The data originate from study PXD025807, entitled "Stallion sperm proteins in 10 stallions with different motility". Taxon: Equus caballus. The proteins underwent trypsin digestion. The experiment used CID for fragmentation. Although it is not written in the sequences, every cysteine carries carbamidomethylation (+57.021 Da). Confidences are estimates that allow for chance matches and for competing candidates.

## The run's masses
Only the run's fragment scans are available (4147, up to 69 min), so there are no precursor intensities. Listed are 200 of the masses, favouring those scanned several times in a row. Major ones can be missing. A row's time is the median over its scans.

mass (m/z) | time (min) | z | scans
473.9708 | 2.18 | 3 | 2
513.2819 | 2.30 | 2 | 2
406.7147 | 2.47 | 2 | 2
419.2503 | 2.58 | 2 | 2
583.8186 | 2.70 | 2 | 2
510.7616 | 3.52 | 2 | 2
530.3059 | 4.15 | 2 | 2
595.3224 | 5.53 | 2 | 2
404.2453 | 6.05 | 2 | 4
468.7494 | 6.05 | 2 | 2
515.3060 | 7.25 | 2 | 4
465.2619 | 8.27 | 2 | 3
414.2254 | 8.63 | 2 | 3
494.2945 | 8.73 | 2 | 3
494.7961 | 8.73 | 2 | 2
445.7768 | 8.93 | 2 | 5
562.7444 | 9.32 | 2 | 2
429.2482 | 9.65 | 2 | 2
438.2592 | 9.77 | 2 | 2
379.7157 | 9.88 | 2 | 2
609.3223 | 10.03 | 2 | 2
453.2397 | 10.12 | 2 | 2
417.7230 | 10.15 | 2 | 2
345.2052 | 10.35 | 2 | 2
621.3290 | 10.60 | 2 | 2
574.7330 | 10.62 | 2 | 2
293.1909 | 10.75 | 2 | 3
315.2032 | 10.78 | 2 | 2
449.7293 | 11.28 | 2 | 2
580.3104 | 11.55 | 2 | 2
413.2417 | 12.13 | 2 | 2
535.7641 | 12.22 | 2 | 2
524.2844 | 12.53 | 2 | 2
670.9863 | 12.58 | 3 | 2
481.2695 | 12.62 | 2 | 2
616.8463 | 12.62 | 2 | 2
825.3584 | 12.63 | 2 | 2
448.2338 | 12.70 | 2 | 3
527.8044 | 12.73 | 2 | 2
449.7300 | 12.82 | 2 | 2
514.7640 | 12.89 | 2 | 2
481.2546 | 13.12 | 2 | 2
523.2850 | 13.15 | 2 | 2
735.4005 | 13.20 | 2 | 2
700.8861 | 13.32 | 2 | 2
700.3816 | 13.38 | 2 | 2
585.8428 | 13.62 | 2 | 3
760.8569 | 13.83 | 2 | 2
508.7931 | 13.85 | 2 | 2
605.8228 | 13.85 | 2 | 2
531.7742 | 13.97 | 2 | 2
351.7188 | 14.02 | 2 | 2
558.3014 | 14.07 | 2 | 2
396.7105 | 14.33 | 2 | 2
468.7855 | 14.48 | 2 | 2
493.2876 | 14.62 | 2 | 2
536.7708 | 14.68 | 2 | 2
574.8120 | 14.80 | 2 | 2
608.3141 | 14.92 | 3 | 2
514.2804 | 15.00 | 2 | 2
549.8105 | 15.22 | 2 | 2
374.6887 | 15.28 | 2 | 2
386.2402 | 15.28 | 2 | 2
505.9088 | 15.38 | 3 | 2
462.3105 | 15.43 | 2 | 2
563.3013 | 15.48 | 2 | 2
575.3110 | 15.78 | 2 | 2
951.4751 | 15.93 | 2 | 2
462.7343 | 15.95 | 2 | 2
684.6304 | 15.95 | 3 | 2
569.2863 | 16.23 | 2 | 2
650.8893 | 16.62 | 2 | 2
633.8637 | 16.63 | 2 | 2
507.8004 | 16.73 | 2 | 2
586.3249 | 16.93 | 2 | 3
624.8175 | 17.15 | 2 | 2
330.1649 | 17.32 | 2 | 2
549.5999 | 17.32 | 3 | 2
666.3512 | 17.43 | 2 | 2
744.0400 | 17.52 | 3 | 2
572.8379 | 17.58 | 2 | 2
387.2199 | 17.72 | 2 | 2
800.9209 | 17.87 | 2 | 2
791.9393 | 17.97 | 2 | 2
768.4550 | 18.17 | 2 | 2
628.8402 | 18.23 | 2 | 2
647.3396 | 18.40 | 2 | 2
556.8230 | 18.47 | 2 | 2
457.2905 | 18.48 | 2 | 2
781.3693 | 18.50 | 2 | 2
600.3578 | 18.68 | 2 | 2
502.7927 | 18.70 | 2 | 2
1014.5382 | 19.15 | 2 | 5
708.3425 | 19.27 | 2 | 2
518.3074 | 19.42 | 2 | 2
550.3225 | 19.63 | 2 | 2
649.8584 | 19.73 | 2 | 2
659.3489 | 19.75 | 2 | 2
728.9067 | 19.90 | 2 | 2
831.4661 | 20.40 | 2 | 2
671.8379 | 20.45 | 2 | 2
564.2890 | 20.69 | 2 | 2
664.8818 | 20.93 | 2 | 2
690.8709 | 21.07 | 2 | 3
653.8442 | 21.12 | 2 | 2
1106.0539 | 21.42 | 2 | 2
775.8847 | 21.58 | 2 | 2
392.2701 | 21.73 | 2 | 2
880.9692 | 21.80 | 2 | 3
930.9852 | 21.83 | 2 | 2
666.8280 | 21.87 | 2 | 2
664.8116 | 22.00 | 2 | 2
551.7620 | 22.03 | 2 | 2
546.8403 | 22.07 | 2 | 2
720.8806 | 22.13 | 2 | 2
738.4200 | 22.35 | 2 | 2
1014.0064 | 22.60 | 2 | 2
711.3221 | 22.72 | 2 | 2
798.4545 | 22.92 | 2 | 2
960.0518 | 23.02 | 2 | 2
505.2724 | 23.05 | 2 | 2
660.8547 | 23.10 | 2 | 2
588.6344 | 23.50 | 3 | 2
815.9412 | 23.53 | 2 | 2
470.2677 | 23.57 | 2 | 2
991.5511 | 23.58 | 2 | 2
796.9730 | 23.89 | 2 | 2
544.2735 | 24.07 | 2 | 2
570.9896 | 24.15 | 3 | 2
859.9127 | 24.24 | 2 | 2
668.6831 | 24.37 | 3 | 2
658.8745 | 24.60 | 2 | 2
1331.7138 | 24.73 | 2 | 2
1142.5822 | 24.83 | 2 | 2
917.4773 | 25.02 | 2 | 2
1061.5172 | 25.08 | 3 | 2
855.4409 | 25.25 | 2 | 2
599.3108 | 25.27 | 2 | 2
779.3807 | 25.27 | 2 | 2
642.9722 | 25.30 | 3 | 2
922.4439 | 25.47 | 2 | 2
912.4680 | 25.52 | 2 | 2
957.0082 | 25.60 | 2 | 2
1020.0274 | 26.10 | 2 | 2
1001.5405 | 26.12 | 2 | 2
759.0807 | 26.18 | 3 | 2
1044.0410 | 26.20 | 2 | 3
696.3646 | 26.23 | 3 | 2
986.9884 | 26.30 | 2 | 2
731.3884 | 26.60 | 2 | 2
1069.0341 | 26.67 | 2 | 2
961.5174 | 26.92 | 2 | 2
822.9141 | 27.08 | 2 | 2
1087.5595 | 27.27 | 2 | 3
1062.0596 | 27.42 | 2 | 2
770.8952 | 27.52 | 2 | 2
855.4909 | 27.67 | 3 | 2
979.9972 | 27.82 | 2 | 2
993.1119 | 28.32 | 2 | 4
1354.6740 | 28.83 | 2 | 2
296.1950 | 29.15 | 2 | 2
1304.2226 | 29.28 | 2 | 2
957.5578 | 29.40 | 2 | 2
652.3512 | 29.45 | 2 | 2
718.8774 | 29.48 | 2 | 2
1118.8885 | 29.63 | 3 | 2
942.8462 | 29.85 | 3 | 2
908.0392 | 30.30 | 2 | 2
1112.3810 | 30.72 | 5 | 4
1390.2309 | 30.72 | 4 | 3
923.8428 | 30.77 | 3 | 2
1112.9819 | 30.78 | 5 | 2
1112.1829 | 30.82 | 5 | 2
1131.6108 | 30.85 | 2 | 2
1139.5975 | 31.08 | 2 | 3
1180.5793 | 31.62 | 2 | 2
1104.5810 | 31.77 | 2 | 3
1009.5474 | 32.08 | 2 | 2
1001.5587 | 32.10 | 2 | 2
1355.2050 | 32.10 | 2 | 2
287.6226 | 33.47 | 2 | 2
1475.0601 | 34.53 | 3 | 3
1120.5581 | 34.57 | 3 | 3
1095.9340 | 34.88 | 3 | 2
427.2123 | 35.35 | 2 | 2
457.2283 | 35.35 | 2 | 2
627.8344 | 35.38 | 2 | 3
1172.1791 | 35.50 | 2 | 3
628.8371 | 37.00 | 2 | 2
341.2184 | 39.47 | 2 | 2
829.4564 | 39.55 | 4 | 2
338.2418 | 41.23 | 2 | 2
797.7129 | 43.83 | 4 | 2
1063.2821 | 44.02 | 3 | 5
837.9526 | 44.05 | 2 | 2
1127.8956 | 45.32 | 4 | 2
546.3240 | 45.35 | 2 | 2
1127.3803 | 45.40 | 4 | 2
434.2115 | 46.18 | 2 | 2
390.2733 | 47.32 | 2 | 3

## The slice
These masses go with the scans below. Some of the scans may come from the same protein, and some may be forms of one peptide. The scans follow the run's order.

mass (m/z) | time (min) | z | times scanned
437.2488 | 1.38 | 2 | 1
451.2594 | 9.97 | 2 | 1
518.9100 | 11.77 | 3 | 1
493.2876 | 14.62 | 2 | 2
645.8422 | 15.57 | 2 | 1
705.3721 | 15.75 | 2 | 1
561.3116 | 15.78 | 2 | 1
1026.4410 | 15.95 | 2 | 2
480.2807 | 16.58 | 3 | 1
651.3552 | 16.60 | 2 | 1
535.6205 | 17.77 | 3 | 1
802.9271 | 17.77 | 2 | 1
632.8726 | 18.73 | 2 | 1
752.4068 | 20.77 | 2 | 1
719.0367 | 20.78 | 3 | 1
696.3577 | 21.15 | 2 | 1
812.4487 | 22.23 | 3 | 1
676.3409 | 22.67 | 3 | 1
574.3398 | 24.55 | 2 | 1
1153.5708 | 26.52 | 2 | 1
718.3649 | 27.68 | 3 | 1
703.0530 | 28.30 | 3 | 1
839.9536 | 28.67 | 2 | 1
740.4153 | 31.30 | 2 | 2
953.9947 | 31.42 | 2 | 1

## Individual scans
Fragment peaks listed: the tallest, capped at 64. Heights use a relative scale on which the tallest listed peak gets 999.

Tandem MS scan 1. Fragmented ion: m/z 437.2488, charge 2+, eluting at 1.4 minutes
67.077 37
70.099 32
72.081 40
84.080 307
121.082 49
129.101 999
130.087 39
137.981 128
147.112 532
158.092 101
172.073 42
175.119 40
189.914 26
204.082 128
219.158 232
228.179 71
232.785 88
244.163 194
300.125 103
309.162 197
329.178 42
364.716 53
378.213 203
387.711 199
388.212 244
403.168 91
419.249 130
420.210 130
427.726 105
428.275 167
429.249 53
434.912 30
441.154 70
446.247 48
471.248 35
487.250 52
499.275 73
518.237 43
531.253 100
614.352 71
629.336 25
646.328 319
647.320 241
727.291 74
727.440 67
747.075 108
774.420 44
Proposed peptide: VKEAMAPK
Estimated probability: 80%
Other candidates: something else 20%
Protein: Beta-casein (CSN2, P02666, Bos taurus), a common contaminant, if the peptide is right
Labelled peaks: 72.081 -> immonium V, 84.080 -> immonium K-17, 129.101 -> y1-18, 130.087 -> y1-17, 147.112 -> y1, 244.163 -> y2, 387.711 -> y7^2, 446.247 -> y4, 646.328 -> y6, 774.420 -> y7

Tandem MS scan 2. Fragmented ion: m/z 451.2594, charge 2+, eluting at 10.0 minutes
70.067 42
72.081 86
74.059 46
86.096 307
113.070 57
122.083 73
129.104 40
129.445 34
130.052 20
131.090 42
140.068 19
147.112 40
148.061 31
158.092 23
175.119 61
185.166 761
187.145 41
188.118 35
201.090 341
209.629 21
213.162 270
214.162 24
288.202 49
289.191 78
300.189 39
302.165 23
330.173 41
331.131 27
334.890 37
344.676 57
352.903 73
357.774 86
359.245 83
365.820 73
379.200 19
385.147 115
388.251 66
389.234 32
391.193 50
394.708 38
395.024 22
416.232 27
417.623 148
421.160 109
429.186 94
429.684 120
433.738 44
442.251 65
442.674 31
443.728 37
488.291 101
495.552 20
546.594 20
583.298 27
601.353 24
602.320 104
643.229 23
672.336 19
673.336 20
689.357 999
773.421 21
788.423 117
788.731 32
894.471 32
Proposed peptide: LVSNEALR
Estimated probability: 99%
Other candidates: nothing close
Protein: Mitochondria-eating protein (SPATA18, A0A3Q2GWW7)
Labelled peaks: 72.081 -> immonium V, 86.096 -> immonium L/I, 158.092 -> y1-17, 175.119 -> y1, 185.166 -> a2, 213.162 -> b2, 288.202 -> y2, 300.189 -> b3, 359.245 -> y3, 442.251 -> precursor-18^2, 488.291 -> y4, 602.320 -> y5, 672.336 -> y6-17, 689.357 -> y6, 788.423 -> y7

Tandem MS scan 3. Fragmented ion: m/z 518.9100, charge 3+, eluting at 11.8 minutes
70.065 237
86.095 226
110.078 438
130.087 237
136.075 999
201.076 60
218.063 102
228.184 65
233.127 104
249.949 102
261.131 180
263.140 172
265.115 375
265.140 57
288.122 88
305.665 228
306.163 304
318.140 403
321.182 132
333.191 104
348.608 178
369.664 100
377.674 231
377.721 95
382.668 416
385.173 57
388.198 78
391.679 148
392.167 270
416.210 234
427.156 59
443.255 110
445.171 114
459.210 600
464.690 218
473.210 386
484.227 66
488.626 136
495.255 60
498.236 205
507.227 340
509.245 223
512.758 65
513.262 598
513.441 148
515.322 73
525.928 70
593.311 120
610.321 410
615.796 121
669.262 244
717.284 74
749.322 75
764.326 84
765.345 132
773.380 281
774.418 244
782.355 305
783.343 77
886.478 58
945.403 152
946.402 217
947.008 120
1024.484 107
Proposed peptide: CFHHSIYPPPGDK
Estimated probability: 99%
Other candidates: nothing close
Protein: A-kinase anchoring protein 4 (AKAP4, F6Y5Z4)
Labelled peaks: 70.065 -> immonium P, 86.095 -> immonium L/I, 130.087 -> y1-17, 136.075 -> immonium Y, 305.665 -> y6^2, 382.668 -> b6-18^2, 391.679 -> b6^2, 416.210 -> y4, 427.156 -> b3-18, 445.171 -> b3, 473.210 -> b7^2, 495.255 -> y5-18, 513.262 -> y5, 610.321 -> y6, 615.796 -> y11-17^2, 669.262 -> b5, 764.326 -> b6-18, 773.380 -> y7, 782.355 -> b6, 886.478 -> y8, 945.403 -> b7

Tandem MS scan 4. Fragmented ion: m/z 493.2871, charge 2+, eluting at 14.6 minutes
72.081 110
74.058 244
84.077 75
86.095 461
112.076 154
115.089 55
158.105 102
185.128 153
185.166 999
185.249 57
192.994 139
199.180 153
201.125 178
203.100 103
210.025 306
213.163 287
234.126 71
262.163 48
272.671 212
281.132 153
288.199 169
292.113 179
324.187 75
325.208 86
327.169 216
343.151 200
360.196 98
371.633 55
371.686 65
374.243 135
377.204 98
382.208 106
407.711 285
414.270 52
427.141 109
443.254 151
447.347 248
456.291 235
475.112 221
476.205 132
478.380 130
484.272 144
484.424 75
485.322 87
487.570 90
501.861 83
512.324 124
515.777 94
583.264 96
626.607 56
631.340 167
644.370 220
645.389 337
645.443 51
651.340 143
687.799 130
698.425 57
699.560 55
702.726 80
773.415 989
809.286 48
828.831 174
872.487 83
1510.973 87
Proposed peptide: LVETSALPR
Estimated probability: 95%
Other candidates: nothing close
Protein: EF-hand calcium binding domain 3 (A0A9L0S9M7)
Labelled peaks: 72.081 -> immonium V, 86.095 -> immonium L/I, 185.166 -> a2, 213.163 -> b2, 324.187 -> b3-18, 443.254 -> b4, 456.291 -> y4, 644.370 -> y6, 773.415 -> y7, 872.487 -> y8

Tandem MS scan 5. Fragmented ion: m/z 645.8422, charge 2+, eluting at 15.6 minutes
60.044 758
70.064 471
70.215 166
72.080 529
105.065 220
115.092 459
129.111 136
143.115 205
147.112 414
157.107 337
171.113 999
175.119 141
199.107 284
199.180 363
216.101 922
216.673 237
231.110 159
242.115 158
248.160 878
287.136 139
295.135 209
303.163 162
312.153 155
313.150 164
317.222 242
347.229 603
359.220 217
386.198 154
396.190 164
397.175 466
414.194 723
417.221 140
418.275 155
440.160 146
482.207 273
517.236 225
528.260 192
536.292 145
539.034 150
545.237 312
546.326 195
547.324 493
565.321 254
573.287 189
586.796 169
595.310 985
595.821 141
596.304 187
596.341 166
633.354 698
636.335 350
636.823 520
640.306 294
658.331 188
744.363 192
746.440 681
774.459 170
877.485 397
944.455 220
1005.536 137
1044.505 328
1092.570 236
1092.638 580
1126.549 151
Proposed peptide: TPSQMLSGAAVTK
Estimated probability: 99%
Other candidates: nothing close
Protein: IQ domain-containing protein N (A0A9L0S995)
Labelled peaks: 60.044 -> immonium S, 70.064 -> immonium P, 72.080 -> immonium V, 147.112 -> y1, 171.113 -> a2, 199.107 -> b2, 248.160 -> y2, 287.136 -> int(SGAA), 313.150 -> int(PSQ), 347.229 -> y3, 396.190 -> b4-18, 397.175 -> b4-17, 414.194 -> b4, 545.237 -> b5, 546.326 -> y6, 586.796 -> y12-17^2, 595.310 -> y12^2, 633.354 -> y7, 640.306 -> b6-18, 746.440 -> y8, 877.485 -> y9, 944.455 -> b10, 1005.536 -> y10, 1092.570 -> y11, 1126.549 -> b12-18

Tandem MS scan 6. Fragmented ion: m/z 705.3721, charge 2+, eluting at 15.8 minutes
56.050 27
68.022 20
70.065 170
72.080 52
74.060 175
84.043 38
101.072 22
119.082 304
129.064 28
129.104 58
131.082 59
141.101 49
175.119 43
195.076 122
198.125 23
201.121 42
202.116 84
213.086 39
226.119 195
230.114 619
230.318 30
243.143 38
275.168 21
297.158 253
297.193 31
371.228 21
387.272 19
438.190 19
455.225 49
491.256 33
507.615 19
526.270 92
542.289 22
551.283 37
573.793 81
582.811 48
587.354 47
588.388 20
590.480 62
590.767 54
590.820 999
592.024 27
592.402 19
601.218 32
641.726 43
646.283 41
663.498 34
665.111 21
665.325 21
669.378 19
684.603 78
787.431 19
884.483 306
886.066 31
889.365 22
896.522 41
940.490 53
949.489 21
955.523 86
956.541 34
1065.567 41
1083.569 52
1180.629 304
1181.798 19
Proposed peptide: TQPQAPAEAEVLR
Estimated probability: 99%
Other candidates: nothing close
Protein: IQ domain-containing protein N (A0A9L0S995)
Labelled peaks: 70.065 -> immonium P, 72.080 -> immonium V, 74.060 -> a1, 101.072 -> immonium Q, 175.119 -> y1, 198.125 -> int(QP-28), 202.116 -> a2, 213.086 -> b2-17, 226.119 -> int(QP), 230.114 -> b2, 297.158 -> int(PQA), 387.272 -> y3, 455.225 -> b4, 526.270 -> b5, 542.289 -> y10^2, 587.354 -> y5, 590.820 -> y11^2, 787.431 -> y7, 884.483 -> y8, 955.523 -> y9, 1065.567 -> y10-18, 1083.569 -> y10, 1180.629 -> y11

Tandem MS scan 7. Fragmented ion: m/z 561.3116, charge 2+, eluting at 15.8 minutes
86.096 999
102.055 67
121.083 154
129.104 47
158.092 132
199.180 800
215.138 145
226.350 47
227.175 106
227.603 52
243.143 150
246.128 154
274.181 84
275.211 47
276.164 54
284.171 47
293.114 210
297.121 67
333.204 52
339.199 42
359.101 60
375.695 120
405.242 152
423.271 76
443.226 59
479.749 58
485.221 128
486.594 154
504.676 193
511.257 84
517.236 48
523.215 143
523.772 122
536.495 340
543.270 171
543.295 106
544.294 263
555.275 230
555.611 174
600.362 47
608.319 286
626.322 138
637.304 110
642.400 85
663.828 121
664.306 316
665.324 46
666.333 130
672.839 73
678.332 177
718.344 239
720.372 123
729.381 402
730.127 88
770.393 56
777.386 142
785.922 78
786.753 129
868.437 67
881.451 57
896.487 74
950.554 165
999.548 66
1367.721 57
Proposed peptide: no confident match

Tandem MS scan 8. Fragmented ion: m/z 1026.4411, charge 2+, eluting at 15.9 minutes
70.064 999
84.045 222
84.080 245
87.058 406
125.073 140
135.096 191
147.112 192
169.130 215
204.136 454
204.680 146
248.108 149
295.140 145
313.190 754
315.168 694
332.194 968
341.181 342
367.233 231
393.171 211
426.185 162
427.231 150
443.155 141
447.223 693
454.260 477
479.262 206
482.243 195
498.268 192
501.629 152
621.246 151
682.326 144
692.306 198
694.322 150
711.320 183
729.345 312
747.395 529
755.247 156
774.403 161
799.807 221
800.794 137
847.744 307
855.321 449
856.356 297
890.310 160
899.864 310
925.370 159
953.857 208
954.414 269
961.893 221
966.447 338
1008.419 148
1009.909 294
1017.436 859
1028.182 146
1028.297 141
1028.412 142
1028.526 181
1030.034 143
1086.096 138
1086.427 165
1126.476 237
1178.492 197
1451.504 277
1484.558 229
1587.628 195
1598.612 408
Proposed peptide: unassigned

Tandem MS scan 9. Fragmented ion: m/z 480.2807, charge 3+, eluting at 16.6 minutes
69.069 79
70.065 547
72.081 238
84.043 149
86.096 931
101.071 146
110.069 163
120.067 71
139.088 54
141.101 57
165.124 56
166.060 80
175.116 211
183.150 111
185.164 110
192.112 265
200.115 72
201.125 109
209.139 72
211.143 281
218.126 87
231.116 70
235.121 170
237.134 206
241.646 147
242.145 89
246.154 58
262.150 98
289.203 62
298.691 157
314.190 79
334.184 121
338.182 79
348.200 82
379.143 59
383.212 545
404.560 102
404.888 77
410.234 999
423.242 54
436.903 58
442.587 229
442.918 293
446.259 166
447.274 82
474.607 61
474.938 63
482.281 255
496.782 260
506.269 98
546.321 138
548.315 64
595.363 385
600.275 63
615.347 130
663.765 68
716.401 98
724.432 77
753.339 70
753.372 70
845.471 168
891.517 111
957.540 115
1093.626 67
Proposed peptide: LPHVTPAQIVHAR
Estimated probability: 99%
Other candidates: nothing close
Protein: Radial spoke head 6 homolog A (RSPH6A, A0A5F5PIM7)
Labelled peaks: 70.065 -> immonium P, 72.081 -> immonium V, 84.043 -> immonium Q-17, 86.096 -> immonium L/I, 101.071 -> immonium Q, 110.069 -> immonium H, 175.116 -> y1, 183.150 -> a2, 192.112 -> y3^2, 209.139 -> int(HV-28), 211.143 -> b2, 237.134 -> int(HV), 241.646 -> y4^2, 246.154 -> y2, 334.184 -> int(PHV), 338.182 -> int(HVT), 348.200 -> b3, 383.212 -> y3, 410.234 -> y11^3, 446.259 -> y8^2, 447.274 -> b4, 474.607 -> precursor-17^3, 474.938 -> precursor-17^3 iso1, 482.281 -> y4, 496.782 -> y9^2, 546.321 -> y10^2, 548.315 -> b5, 595.363 -> y5, 716.401 -> b7, 891.517 -> y8, 957.540 -> b9

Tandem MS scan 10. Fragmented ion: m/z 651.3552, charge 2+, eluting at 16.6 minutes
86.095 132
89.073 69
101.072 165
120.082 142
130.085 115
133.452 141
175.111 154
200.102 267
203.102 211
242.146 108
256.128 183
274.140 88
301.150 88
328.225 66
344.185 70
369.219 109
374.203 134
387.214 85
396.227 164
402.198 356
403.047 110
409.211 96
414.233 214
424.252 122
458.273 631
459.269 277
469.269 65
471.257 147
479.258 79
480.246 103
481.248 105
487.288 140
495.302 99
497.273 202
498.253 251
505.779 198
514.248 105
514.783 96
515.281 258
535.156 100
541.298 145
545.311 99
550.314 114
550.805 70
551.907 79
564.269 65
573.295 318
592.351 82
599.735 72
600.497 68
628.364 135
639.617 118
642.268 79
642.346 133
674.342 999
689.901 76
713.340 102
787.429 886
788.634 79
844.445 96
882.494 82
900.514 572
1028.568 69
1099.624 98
Proposed peptide: TTAQLLTDPSVR
Estimated probability: 99%
Other candidates: nothing close
Protein: Ciliary microtubule inner protein 2A (CIMIP2A, F6ZE89)
Labelled peaks: 86.095 -> immonium L/I, 101.072 -> immonium Q, 175.111 -> a2, 200.102 -> int(AQ), 203.102 -> b2, 256.128 -> b3-18, 274.140 -> b3, 301.150 -> int(TAQ), 328.225 -> int(LLT), 374.203 -> a4, 402.198 -> b4, 414.233 -> int(TAQL), 458.273 -> y4, 487.288 -> a5, 497.273 -> b5-18, 498.253 -> b5-17, 505.779 -> y9-18^2, 514.783 -> y9^2, 515.281 -> b5, 541.298 -> y10-18^2, 550.314 -> y10^2, 573.295 -> y5, 628.364 -> b6, 642.346 -> precursor-18^2, 674.342 -> y6, 787.429 -> y7, 844.445 -> b8, 882.494 -> y8-18, 900.514 -> y8, 1028.568 -> y9, 1099.624 -> y10

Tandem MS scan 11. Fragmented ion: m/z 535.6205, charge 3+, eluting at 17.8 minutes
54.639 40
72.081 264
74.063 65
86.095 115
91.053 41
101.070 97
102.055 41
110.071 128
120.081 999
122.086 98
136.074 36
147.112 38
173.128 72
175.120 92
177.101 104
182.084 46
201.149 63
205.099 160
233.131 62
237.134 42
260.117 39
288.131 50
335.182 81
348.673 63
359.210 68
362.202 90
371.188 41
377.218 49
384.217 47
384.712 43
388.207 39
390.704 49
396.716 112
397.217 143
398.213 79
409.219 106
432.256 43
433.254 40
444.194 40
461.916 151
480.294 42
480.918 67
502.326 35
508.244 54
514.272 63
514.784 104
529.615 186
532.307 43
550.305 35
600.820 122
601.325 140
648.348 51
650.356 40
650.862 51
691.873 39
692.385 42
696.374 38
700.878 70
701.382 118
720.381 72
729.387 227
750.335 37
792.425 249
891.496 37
Proposed peptide: FGTVTAHVPYGISQK
Estimated probability: 99%
Other candidates: nothing close
Protein: 5'-nucleotidase, cytosolic IB (NT5C1B, F7AJ59)
Labelled peaks: 72.081 -> immonium V, 86.095 -> immonium L/I, 101.070 -> immonium Q, 110.071 -> immonium H, 120.081 -> immonium F, 136.074 -> immonium Y, 147.112 -> y1, 177.101 -> a2, 205.099 -> b2, 237.134 -> int(HV), 288.131 -> b3-18, 348.673 -> b7-18^2, 362.202 -> y3, 388.207 -> y7-17^2, 396.716 -> y7^2, 398.213 -> b8-18^2, 409.219 -> int(VTAH), 514.784 -> y9^2, 529.615 -> precursor-18^3, 532.307 -> y5, 550.305 -> y10^2, 600.820 -> y11^2, 601.325 -> y11^2 iso1, 650.356 -> y12^2, 650.862 -> y12^2 iso1, 691.873 -> y13-18^2, 700.878 -> y13^2, 701.382 -> y13^2 iso1, 720.381 -> y14-18^2, 729.387 -> y14^2, 792.425 -> y7, 891.496 -> y8

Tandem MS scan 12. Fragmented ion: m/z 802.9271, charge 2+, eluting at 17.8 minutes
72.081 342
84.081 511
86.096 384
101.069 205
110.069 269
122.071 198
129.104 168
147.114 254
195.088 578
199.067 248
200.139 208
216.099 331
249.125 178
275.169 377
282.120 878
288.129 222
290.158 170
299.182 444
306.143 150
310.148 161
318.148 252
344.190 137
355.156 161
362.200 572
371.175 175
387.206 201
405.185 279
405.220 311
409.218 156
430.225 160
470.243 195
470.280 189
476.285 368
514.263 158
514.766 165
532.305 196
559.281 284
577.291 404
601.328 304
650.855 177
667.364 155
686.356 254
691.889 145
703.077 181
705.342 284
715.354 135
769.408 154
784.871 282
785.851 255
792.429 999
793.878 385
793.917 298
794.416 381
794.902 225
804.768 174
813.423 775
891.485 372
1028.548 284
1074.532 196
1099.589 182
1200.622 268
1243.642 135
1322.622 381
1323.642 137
Same neutral mass as scan 11, at another charge and at about the same time. The peaks in common include scan 11's y1, y3, y5, y7 and y8.
Proposed peptide: FGTVTAHVPYGISQK
Estimated probability: 99%
Other candidates: nothing close
Protein: 5'-nucleotidase, cytosolic IB (NT5C1B, F7AJ59)
Labelled peaks: 72.081 -> immonium V, 84.081 -> immonium K-17, 86.096 -> immonium L/I, 101.069 -> immonium Q, 110.069 -> immonium H, 147.114 -> y1, 275.169 -> y2, 288.129 -> b3-18, 306.143 -> b3, 310.148 -> int(TAH), 344.190 -> y3-18, 362.200 -> y3, 387.206 -> b4-18, 405.220 -> b4, 409.218 -> int(VTAH), 532.305 -> y5, 559.281 -> b6-18, 577.291 -> b6, 691.889 -> y13-18^2, 792.429 -> y7, 793.917 -> precursor-18^2, 794.416 -> precursor-17^2, 813.423 -> b8, 891.485 -> y8, 1028.548 -> y9, 1099.589 -> y10, 1200.622 -> y11, 1243.642 -> b12

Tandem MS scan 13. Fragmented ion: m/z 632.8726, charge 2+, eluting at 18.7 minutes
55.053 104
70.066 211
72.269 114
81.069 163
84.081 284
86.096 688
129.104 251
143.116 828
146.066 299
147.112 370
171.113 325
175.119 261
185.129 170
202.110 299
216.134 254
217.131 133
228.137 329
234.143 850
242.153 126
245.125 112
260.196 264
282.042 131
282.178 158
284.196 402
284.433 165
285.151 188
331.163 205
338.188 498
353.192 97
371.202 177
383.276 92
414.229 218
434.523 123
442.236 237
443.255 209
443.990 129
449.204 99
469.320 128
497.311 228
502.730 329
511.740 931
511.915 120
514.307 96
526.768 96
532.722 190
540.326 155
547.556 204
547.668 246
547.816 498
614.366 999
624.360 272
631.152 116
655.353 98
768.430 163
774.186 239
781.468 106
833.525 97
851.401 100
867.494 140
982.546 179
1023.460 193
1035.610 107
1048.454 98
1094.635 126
Proposed peptide: AVINVLNVAHSK
Estimated probability: 99%
Other candidates: nothing close
Protein: Dynein axonemal heavy chain 8 (DNAH8, F6XL90)
Labelled peaks: 84.081 -> immonium K-17, 86.096 -> immonium L/I, 143.116 -> a2, 147.112 -> y1, 171.113 -> b2, 216.134 -> y2-18, 234.143 -> y2, 284.196 -> b3, 353.192 -> y3-18, 371.202 -> y3, 442.236 -> y4, 497.311 -> b5, 547.816 -> y10^2, 624.360 -> precursor-17^2, 655.353 -> y6, 768.430 -> y7, 867.494 -> y8, 1094.635 -> y10

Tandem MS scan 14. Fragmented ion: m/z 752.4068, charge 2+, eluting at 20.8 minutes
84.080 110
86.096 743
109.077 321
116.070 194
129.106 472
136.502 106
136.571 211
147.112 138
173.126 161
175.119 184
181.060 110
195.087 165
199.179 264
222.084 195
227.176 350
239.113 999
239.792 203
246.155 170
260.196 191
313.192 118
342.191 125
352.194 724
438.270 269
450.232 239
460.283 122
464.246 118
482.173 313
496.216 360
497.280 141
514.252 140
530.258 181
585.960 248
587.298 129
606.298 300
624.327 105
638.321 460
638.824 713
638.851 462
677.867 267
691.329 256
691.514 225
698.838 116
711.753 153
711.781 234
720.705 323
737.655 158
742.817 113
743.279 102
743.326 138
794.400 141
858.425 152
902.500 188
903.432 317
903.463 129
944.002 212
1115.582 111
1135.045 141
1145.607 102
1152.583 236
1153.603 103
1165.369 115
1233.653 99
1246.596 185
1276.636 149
Proposed peptide: THLPGFVEQAAALK plus a sodium ion in place of a proton (+21.982 Da), site not determined
Estimated probability: 25%
Other candidates: something else 75%
Protein: Peroxiredoxin-5 (A0A9L0TGT9), if the peptide is right
Labelled peaks: 84.080 -> immonium K-17, 86.096 -> immonium L/I, 147.112 -> y1, 239.113 -> b2, 260.196 -> y2, 352.194 -> b3, 903.432 -> b8, 1152.583 -> y11

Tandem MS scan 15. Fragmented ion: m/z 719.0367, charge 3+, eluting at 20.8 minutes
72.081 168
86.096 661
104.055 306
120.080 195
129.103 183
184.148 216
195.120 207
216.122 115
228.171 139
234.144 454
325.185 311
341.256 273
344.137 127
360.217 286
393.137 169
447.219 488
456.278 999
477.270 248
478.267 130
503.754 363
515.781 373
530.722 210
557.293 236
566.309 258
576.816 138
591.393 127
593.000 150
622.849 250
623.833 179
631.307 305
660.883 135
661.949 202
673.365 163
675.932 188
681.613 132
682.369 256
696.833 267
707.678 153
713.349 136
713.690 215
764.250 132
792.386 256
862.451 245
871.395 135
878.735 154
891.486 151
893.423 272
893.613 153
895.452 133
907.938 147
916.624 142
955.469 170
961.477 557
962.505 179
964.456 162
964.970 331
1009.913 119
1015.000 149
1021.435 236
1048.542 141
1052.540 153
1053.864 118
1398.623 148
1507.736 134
Proposed peptide: KVICFVDVSTLTAEDKDSK
Estimated probability: 99%
Other candidates: nothing close
Protein: A-kinase anchoring protein 4 (AKAP4, F6Y5Z4)
Labelled peaks: 72.081 -> immonium V, 86.096 -> immonium L/I, 120.080 -> immonium F, 129.103 -> y1-18, 228.171 -> b2, 234.144 -> y2, 341.256 -> b3, 447.219 -> y8^2, 477.270 -> y4, 503.754 -> y9^2, 515.781 -> b9-18^2, 622.849 -> b11-18^2, 673.365 -> b12-18^2, 682.369 -> b12^2, 713.349 -> precursor-17^3, 713.690 -> precursor-17^3 iso1, 792.386 -> y7, 862.451 -> b7, 893.423 -> y8, 895.452 -> b16-17^2, 907.938 -> y16^2, 955.469 -> y17-18^2, 961.477 -> b17^2, 964.456 -> y17^2, 1048.542 -> b9, 1507.736 -> y14

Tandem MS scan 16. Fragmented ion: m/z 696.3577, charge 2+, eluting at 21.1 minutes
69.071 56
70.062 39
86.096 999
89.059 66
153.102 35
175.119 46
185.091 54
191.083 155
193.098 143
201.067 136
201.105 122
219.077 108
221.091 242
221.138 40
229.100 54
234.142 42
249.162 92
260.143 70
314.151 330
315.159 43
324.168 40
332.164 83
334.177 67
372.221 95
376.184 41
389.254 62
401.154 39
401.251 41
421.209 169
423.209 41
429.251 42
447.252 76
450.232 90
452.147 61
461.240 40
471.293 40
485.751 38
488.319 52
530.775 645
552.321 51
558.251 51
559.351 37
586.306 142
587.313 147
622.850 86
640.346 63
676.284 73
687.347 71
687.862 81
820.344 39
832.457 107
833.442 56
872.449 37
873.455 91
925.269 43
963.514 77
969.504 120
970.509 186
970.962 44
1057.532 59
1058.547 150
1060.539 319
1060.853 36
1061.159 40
Proposed peptide: MSIPMDGTAVITR
Estimated probability: 99%
Other candidates: nothing close
Protein: BTB domain-containing protein (LOC100066986, F7A6Z7)
Labelled peaks: 86.096 -> immonium L/I, 175.119 -> y1, 191.083 -> a2, 201.067 -> b2-18, 201.105 -> int(PM-28), 219.077 -> b2, 229.100 -> int(PM), 314.151 -> b3-18, 332.164 -> b3, 372.221 -> y3-17, 389.254 -> y3, 471.293 -> y4-17, 488.319 -> y4, 530.775 -> y10^2, 559.351 -> y5, 587.313 -> y11^2, 687.347 -> precursor-18^2, 832.457 -> y8, 1060.539 -> y10

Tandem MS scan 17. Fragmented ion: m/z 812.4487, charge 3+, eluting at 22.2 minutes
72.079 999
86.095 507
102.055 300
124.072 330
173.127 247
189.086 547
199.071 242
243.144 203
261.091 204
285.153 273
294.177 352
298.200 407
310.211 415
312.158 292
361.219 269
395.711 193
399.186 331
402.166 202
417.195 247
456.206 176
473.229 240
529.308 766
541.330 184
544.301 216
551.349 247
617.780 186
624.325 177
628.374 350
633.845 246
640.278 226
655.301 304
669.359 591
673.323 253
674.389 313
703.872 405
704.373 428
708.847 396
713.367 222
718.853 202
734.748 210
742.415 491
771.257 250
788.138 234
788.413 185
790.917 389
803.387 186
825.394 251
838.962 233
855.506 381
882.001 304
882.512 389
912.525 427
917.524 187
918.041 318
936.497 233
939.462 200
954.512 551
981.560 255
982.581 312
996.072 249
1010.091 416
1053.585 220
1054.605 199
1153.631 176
Proposed peptide: ESLSGQAAGRPLVASVGLNVPASVR
Estimated probability: 99%
Other candidates: nothing close
Protein: Cytochrome b-c1 complex subunit Rieske, mitochondrial (UQCRFS1, F6QGE9)
Labelled peaks: 72.079 -> immonium V, 86.095 -> immonium L/I, 102.055 -> a1, 189.086 -> a2, 199.071 -> b2-18, 285.153 -> int(GLN), 310.211 -> int(PLV), 312.158 -> b3-18, 361.219 -> y3, 399.186 -> b4-18, 417.195 -> b4, 456.206 -> b5-18, 529.308 -> y5, 628.374 -> y6, 633.845 -> b13^2, 655.301 -> b7-18, 669.359 -> b14^2, 673.323 -> b7, 703.872 -> b15-18^2, 704.373 -> b15-17^2, 742.415 -> y7, 790.917 -> b17^2, 838.962 -> b18-17^2, 855.506 -> y8, 882.001 -> y18^2, 912.525 -> y9, 917.524 -> y19^2, 939.462 -> b10-18, 981.560 -> y20^2, 1010.091 -> y21^2, 1053.585 -> y22^2, 1153.631 -> y24^2

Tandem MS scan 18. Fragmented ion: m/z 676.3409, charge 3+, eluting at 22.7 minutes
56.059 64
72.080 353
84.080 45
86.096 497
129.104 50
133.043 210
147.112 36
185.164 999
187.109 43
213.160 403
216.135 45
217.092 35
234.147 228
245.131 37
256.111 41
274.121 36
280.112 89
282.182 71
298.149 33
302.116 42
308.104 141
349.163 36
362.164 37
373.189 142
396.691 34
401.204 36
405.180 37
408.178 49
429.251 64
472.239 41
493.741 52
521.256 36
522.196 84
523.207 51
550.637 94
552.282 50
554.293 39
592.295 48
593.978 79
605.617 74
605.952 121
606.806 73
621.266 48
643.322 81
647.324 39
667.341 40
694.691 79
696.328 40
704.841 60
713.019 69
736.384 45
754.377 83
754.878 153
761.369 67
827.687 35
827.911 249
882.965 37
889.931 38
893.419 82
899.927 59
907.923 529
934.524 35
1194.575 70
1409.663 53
Compared with scan 15, this peptide measures about 128.09 Da lighter. The peaks in common include scan 15's y2, y8 and y16^2.
Proposed peptide: VICFVDVSTLTAEDKDSK
Estimated probability: 99%
Other candidates: nothing close
Protein: A-kinase anchoring protein 4 (AKAP4, F6Y5Z4)
Labelled peaks: 72.080 -> immonium V, 84.080 -> immonium K-17, 86.096 -> immonium L/I, 129.104 -> y1-18, 133.043 -> immonium C(cam), 147.112 -> y1, 185.164 -> a2, 187.109 -> int(VS), 213.160 -> b2, 216.135 -> y2-18, 234.147 -> y2, 274.121 -> int(IC), 280.112 -> int(CF-28), 308.104 -> int(CF), 373.189 -> b3, 396.691 -> y7^2, 401.204 -> int(VDVS), 592.295 -> y5, 605.617 -> y16^3, 605.952 -> y16^3 iso1, 647.324 -> y12^2, 696.328 -> y13-17^2, 704.841 -> y13^2, 754.377 -> y14^2, 827.911 -> y15^2, 893.419 -> y8, 907.923 -> y16^2, 1194.575 -> y11

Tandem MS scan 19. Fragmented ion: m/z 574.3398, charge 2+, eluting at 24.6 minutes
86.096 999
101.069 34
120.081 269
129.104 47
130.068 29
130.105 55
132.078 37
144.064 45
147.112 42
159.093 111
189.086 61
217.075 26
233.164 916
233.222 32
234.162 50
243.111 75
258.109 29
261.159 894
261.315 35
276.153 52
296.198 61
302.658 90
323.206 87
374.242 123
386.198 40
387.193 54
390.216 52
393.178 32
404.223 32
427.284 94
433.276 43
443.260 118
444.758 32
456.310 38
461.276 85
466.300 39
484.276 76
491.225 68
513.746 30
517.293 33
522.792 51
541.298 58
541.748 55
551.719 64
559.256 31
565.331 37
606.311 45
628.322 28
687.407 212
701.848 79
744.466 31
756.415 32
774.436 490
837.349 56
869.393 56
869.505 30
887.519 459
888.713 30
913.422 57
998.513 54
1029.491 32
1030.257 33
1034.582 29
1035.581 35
Proposed peptide: LFLSLGLQEK
Estimated probability: 99%
Other candidates: nothing close
Protein: Transmembrane and coiled-coil domains 2 (TMCO2, A0A3Q2IA66)
Labelled peaks: 86.096 -> immonium L/I, 120.081 -> immonium F, 129.104 -> y1-18, 147.112 -> y1, 233.164 -> a2, 258.109 -> int(QE), 261.159 -> b2, 276.153 -> y2, 374.242 -> b3, 386.198 -> y3-18, 387.193 -> y3-17, 443.260 -> b4-18, 461.276 -> b4, 517.293 -> y4, 565.331 -> precursor-18^2, 687.407 -> y6, 744.466 -> b7, 756.415 -> y7-18, 774.436 -> y7, 869.505 -> y8-18, 887.519 -> y8, 1034.582 -> y9, 1035.581 -> y9 iso1

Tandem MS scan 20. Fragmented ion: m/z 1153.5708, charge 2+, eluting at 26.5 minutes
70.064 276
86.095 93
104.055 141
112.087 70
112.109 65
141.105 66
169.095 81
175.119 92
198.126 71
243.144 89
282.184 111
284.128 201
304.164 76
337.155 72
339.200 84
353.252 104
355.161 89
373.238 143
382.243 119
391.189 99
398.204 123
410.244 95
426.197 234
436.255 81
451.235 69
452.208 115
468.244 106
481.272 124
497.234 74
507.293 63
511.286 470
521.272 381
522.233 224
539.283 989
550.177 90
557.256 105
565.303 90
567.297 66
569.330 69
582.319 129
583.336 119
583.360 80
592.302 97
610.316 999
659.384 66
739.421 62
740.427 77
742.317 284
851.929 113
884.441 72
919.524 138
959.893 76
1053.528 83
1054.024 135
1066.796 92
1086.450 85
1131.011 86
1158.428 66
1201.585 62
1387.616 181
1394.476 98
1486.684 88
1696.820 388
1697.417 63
Proposed peptide: AEGPAIAPLVSTLQSEGYMSER
Estimated probability: 99%
Other candidates: nothing close
Protein: Golgi associated RAB2B interactor family member 3 (GARIN3, A0A9L0SY79)
Labelled peaks: 70.064 -> immonium P, 86.095 -> immonium L/I, 104.055 -> immonium M, 112.087 -> immonium R-17, 175.119 -> y1, 282.184 -> int(PAI), 304.164 -> y2, 337.155 -> b4-18, 339.200 -> int(GPAI), 355.161 -> b4, 391.189 -> y3, 398.204 -> a5, 426.197 -> b5, 511.286 -> a6, 521.272 -> b6-18, 522.233 -> y4, 539.283 -> b6, 592.302 -> b7-18, 610.316 -> b7, 742.317 -> y6, 884.441 -> y16^2, 919.524 -> b10, 1053.528 -> y20^2, 1054.024 -> y20^2 iso1, 1086.450 -> y9, 1387.616 -> y12, 1486.684 -> y13, 1696.820 -> y15

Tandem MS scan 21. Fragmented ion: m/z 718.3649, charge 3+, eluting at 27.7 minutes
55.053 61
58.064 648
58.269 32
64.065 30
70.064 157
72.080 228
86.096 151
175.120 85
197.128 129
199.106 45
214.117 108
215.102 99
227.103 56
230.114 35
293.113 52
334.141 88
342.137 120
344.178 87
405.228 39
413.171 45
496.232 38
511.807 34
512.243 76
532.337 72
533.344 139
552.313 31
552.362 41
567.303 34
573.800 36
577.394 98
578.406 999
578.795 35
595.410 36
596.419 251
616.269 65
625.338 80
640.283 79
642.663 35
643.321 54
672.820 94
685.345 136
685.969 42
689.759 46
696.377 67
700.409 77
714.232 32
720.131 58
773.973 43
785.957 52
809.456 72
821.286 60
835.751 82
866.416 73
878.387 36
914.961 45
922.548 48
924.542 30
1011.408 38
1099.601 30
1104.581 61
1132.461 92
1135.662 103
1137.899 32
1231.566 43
Proposed peptide: VPEDAYEDVNVLIALAHER
Estimated probability: 99%
Other candidates: nothing close
Protein: EF-hand domain-containing family member C2 (EFHC2, A0A3Q2HWK3)
Labelled peaks: 70.064 -> immonium P, 72.080 -> immonium V, 86.096 -> immonium L/I, 175.120 -> y1, 197.128 -> b2, 405.228 -> y7^2, 512.243 -> b5, 625.338 -> y5, 685.345 -> y18^3, 696.377 -> y6, 809.456 -> y7, 922.548 -> y8, 1132.461 -> b10, 1135.662 -> y10, 1231.566 -> b11

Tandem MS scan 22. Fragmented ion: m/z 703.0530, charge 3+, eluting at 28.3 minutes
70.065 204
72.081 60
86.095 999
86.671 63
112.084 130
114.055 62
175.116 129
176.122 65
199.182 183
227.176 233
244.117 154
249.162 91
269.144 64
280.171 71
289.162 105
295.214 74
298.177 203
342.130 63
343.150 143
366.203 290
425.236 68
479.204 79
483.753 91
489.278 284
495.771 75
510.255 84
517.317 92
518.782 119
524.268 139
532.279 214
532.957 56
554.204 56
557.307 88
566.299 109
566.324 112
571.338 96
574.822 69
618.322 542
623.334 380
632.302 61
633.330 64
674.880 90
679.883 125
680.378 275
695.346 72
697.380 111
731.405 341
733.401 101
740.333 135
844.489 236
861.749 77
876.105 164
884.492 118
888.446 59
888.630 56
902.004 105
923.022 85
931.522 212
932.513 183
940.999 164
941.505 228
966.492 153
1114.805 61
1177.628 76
Proposed peptide: ILNQRPEDPLSILESLNR
Estimated probability: 99%
Other candidates: nothing close
Protein: Radial spoke head 6 homolog A (RSPH6A, A0A5F5PIM7)
Labelled peaks: 70.065 -> immonium P, 86.095 -> immonium L/I, 175.116 -> y1, 199.182 -> a2, 227.176 -> b2, 289.162 -> y2, 298.177 -> int(PLS), 342.130 -> int(PED), 366.203 -> y6^2, 483.753 -> b8^2, 489.278 -> y4, 532.279 -> b9^2, 571.338 -> y10^2, 618.322 -> y5, 623.334 -> b11-18^2, 679.883 -> b12-18^2, 680.378 -> b12-17^2, 697.380 -> precursor-17^3, 731.405 -> y6, 844.489 -> y7, 931.522 -> y8, 940.999 -> y16^2, 941.505 -> y16^2 iso1, 966.492 -> b8

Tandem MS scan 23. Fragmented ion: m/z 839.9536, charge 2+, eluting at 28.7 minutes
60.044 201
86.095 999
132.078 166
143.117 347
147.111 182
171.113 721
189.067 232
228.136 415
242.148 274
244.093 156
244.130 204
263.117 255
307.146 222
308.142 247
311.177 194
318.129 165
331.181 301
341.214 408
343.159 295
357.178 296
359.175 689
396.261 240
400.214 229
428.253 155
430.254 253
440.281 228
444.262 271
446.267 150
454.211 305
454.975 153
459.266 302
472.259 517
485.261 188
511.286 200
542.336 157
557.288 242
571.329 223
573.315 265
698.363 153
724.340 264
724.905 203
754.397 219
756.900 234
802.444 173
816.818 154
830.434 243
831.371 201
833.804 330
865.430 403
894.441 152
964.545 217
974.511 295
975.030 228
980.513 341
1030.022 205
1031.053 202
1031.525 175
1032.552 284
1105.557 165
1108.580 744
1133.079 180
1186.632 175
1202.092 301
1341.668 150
Proposed peptide: MGGLLVGSGAGLLVFCK
Estimated probability: 99%
Other candidates: nothing close
Protein: Cilia- and flagella-associated protein 52 (CFAP52, F6SKR3)
Labelled peaks: 60.044 -> immonium S, 86.095 -> immonium L/I, 147.111 -> y1, 189.067 -> b2, 228.136 -> int(GGL), 242.148 -> int(AGL), 244.130 -> int(VGS), 307.146 -> y2, 331.181 -> a4, 359.175 -> b4, 444.262 -> a5, 454.211 -> y3, 472.259 -> b5, 571.329 -> b6, 754.397 -> b9-18, 964.545 -> y9, 1108.580 -> y11

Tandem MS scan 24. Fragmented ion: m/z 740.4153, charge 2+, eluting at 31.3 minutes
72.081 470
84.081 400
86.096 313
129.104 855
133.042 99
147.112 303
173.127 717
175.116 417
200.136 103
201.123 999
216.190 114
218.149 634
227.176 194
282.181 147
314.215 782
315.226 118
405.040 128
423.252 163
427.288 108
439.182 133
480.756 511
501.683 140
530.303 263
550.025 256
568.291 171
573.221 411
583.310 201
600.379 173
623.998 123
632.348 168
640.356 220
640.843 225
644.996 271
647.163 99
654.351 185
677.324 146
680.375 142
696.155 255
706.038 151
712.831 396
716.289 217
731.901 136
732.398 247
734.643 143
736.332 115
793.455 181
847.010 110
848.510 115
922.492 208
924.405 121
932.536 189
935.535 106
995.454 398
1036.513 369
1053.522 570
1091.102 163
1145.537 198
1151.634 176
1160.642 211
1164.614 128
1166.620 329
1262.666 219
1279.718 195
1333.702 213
Proposed peptide: no peptide assigned

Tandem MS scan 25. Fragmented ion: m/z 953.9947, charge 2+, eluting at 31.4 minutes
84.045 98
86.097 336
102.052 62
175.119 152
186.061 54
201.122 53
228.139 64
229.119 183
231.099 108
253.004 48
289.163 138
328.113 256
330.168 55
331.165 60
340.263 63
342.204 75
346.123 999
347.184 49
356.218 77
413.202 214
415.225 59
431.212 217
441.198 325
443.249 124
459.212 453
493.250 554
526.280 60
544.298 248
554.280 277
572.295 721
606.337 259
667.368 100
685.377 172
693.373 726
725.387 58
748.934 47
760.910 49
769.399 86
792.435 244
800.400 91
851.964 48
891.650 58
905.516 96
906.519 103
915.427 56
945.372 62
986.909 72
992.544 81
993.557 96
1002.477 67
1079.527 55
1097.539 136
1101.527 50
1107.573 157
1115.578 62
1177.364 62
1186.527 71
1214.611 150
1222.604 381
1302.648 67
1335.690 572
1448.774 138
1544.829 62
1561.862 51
Proposed peptide: ETDLLLDDSLVSLFGNR
Estimated probability: 99%
Other candidates: nothing close
Protein: Peroxiredoxin-5 (A0A9L0TGT9)
Labelled peaks: 84.045 -> immonium E-18, 86.097 -> immonium L/I, 175.119 -> y1, 201.122 -> int(SL), 229.119 -> int(DL), 231.099 -> b2, 289.163 -> y2, 328.113 -> b3-18, 330.168 -> int(TDL), 342.204 -> int(DLL), 346.123 -> b3, 431.212 -> a4, 441.198 -> b4-18, 443.249 -> int(TDLL), 459.212 -> b4, 493.250 -> y4, 544.298 -> a5, 554.280 -> b5-18, 572.295 -> b5, 606.337 -> y5, 667.368 -> b6-18, 685.377 -> b6, 693.373 -> y6, 792.435 -> y7, 800.400 -> b7, 905.516 -> y8, 906.519 -> y8 iso1, 915.427 -> b8, 992.544 -> y9, 1002.477 -> b9, 1097.539 -> b10-18, 1107.573 -> y10, 1214.611 -> b11, 1222.604 -> y11, 1335.690 -> y12, 1448.774 -> y13, 1544.829 -> y14-17, 1561.862 -> y14

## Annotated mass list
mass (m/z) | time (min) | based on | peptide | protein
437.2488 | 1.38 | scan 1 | VKEAMAPK (uncertain) | CSN2 of Bos taurus, a contaminant, if the peptide is right
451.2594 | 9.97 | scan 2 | LVSNEALR | SPATA18
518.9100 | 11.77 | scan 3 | CFHHSIYPPPGDK | AKAP4
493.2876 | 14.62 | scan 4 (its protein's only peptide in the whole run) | LVETSALPR | EF-hand calcium binding domain 3 (A0A9L0S9M7) (rests on one peptide)
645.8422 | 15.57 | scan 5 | TPSQMLSGAAVTK | IQ domain-containing protein N (A0A9L0S995)
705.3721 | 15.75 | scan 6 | TQPQAPAEAEVLR | IQ domain-containing protein N (A0A9L0S995)
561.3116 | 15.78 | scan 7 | no label | -
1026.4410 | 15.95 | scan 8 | no label | -
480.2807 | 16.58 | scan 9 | LPHVTPAQIVHAR | RSPH6A
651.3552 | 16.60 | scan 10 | TTAQLLTDPSVR | CIMIP2A
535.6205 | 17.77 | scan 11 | FGTVTAHVPYGISQK | NT5C1B
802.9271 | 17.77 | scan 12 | FGTVTAHVPYGISQK | NT5C1B
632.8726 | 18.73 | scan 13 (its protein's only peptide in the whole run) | AVINVLNVAHSK | DNAH8 (rests on one peptide)
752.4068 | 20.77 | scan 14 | THLPGFVEQAAALK and a sodium ion in place of a proton (+21.982 Da), position not fixed by the fragments (only a guess) | Peroxiredoxin-5 (A0A9L0TGT9), if the peptide is right
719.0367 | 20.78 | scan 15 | KVICFVDVSTLTAEDKDSK | AKAP4
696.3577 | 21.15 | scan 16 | MSIPMDGTAVITR | BTB domain-containing protein (F7A6Z7)
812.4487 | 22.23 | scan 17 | ESLSGQAAGRPLVASVGLNVPASVR | UQCRFS1
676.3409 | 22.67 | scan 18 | VICFVDVSTLTAEDKDSK | AKAP4
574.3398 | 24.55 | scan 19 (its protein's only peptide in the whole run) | LFLSLGLQEK | TMCO2 (rests on one peptide)
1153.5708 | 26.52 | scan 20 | AEGPAIAPLVSTLQSEGYMSER | GARIN3
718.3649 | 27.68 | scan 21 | VPEDAYEDVNVLIALAHER | EFHC2
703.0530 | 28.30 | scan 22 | ILNQRPEDPLSILESLNR | RSPH6A
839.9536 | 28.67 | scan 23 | MGGLLVGSGAGLLVFCK | CFAP52
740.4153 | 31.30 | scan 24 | no label | -
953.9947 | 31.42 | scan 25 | ETDLLLDDSLVSLFGNR | Peroxiredoxin-5 (A0A9L0TGT9)

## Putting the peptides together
- Scans 3, 15 and 18: 3 peptides of A-kinase anchoring protein 4 (AKAP4, F6Y5Z4). These scans cover residues 32-50 and 238-250 of its 848 residues.
- Scans 5 and 6: 2 peptides of IQ domain-containing protein N (A0A9L0S995). These scans cover residues 291-303 and 618-630 of its 3469 residues.
- Scans 9 and 22: 2 peptides of Radial spoke head 6 homolog A (RSPH6A, A0A5F5PIM7). These scans cover residues 192-209 and 404-416 of its 680 residues.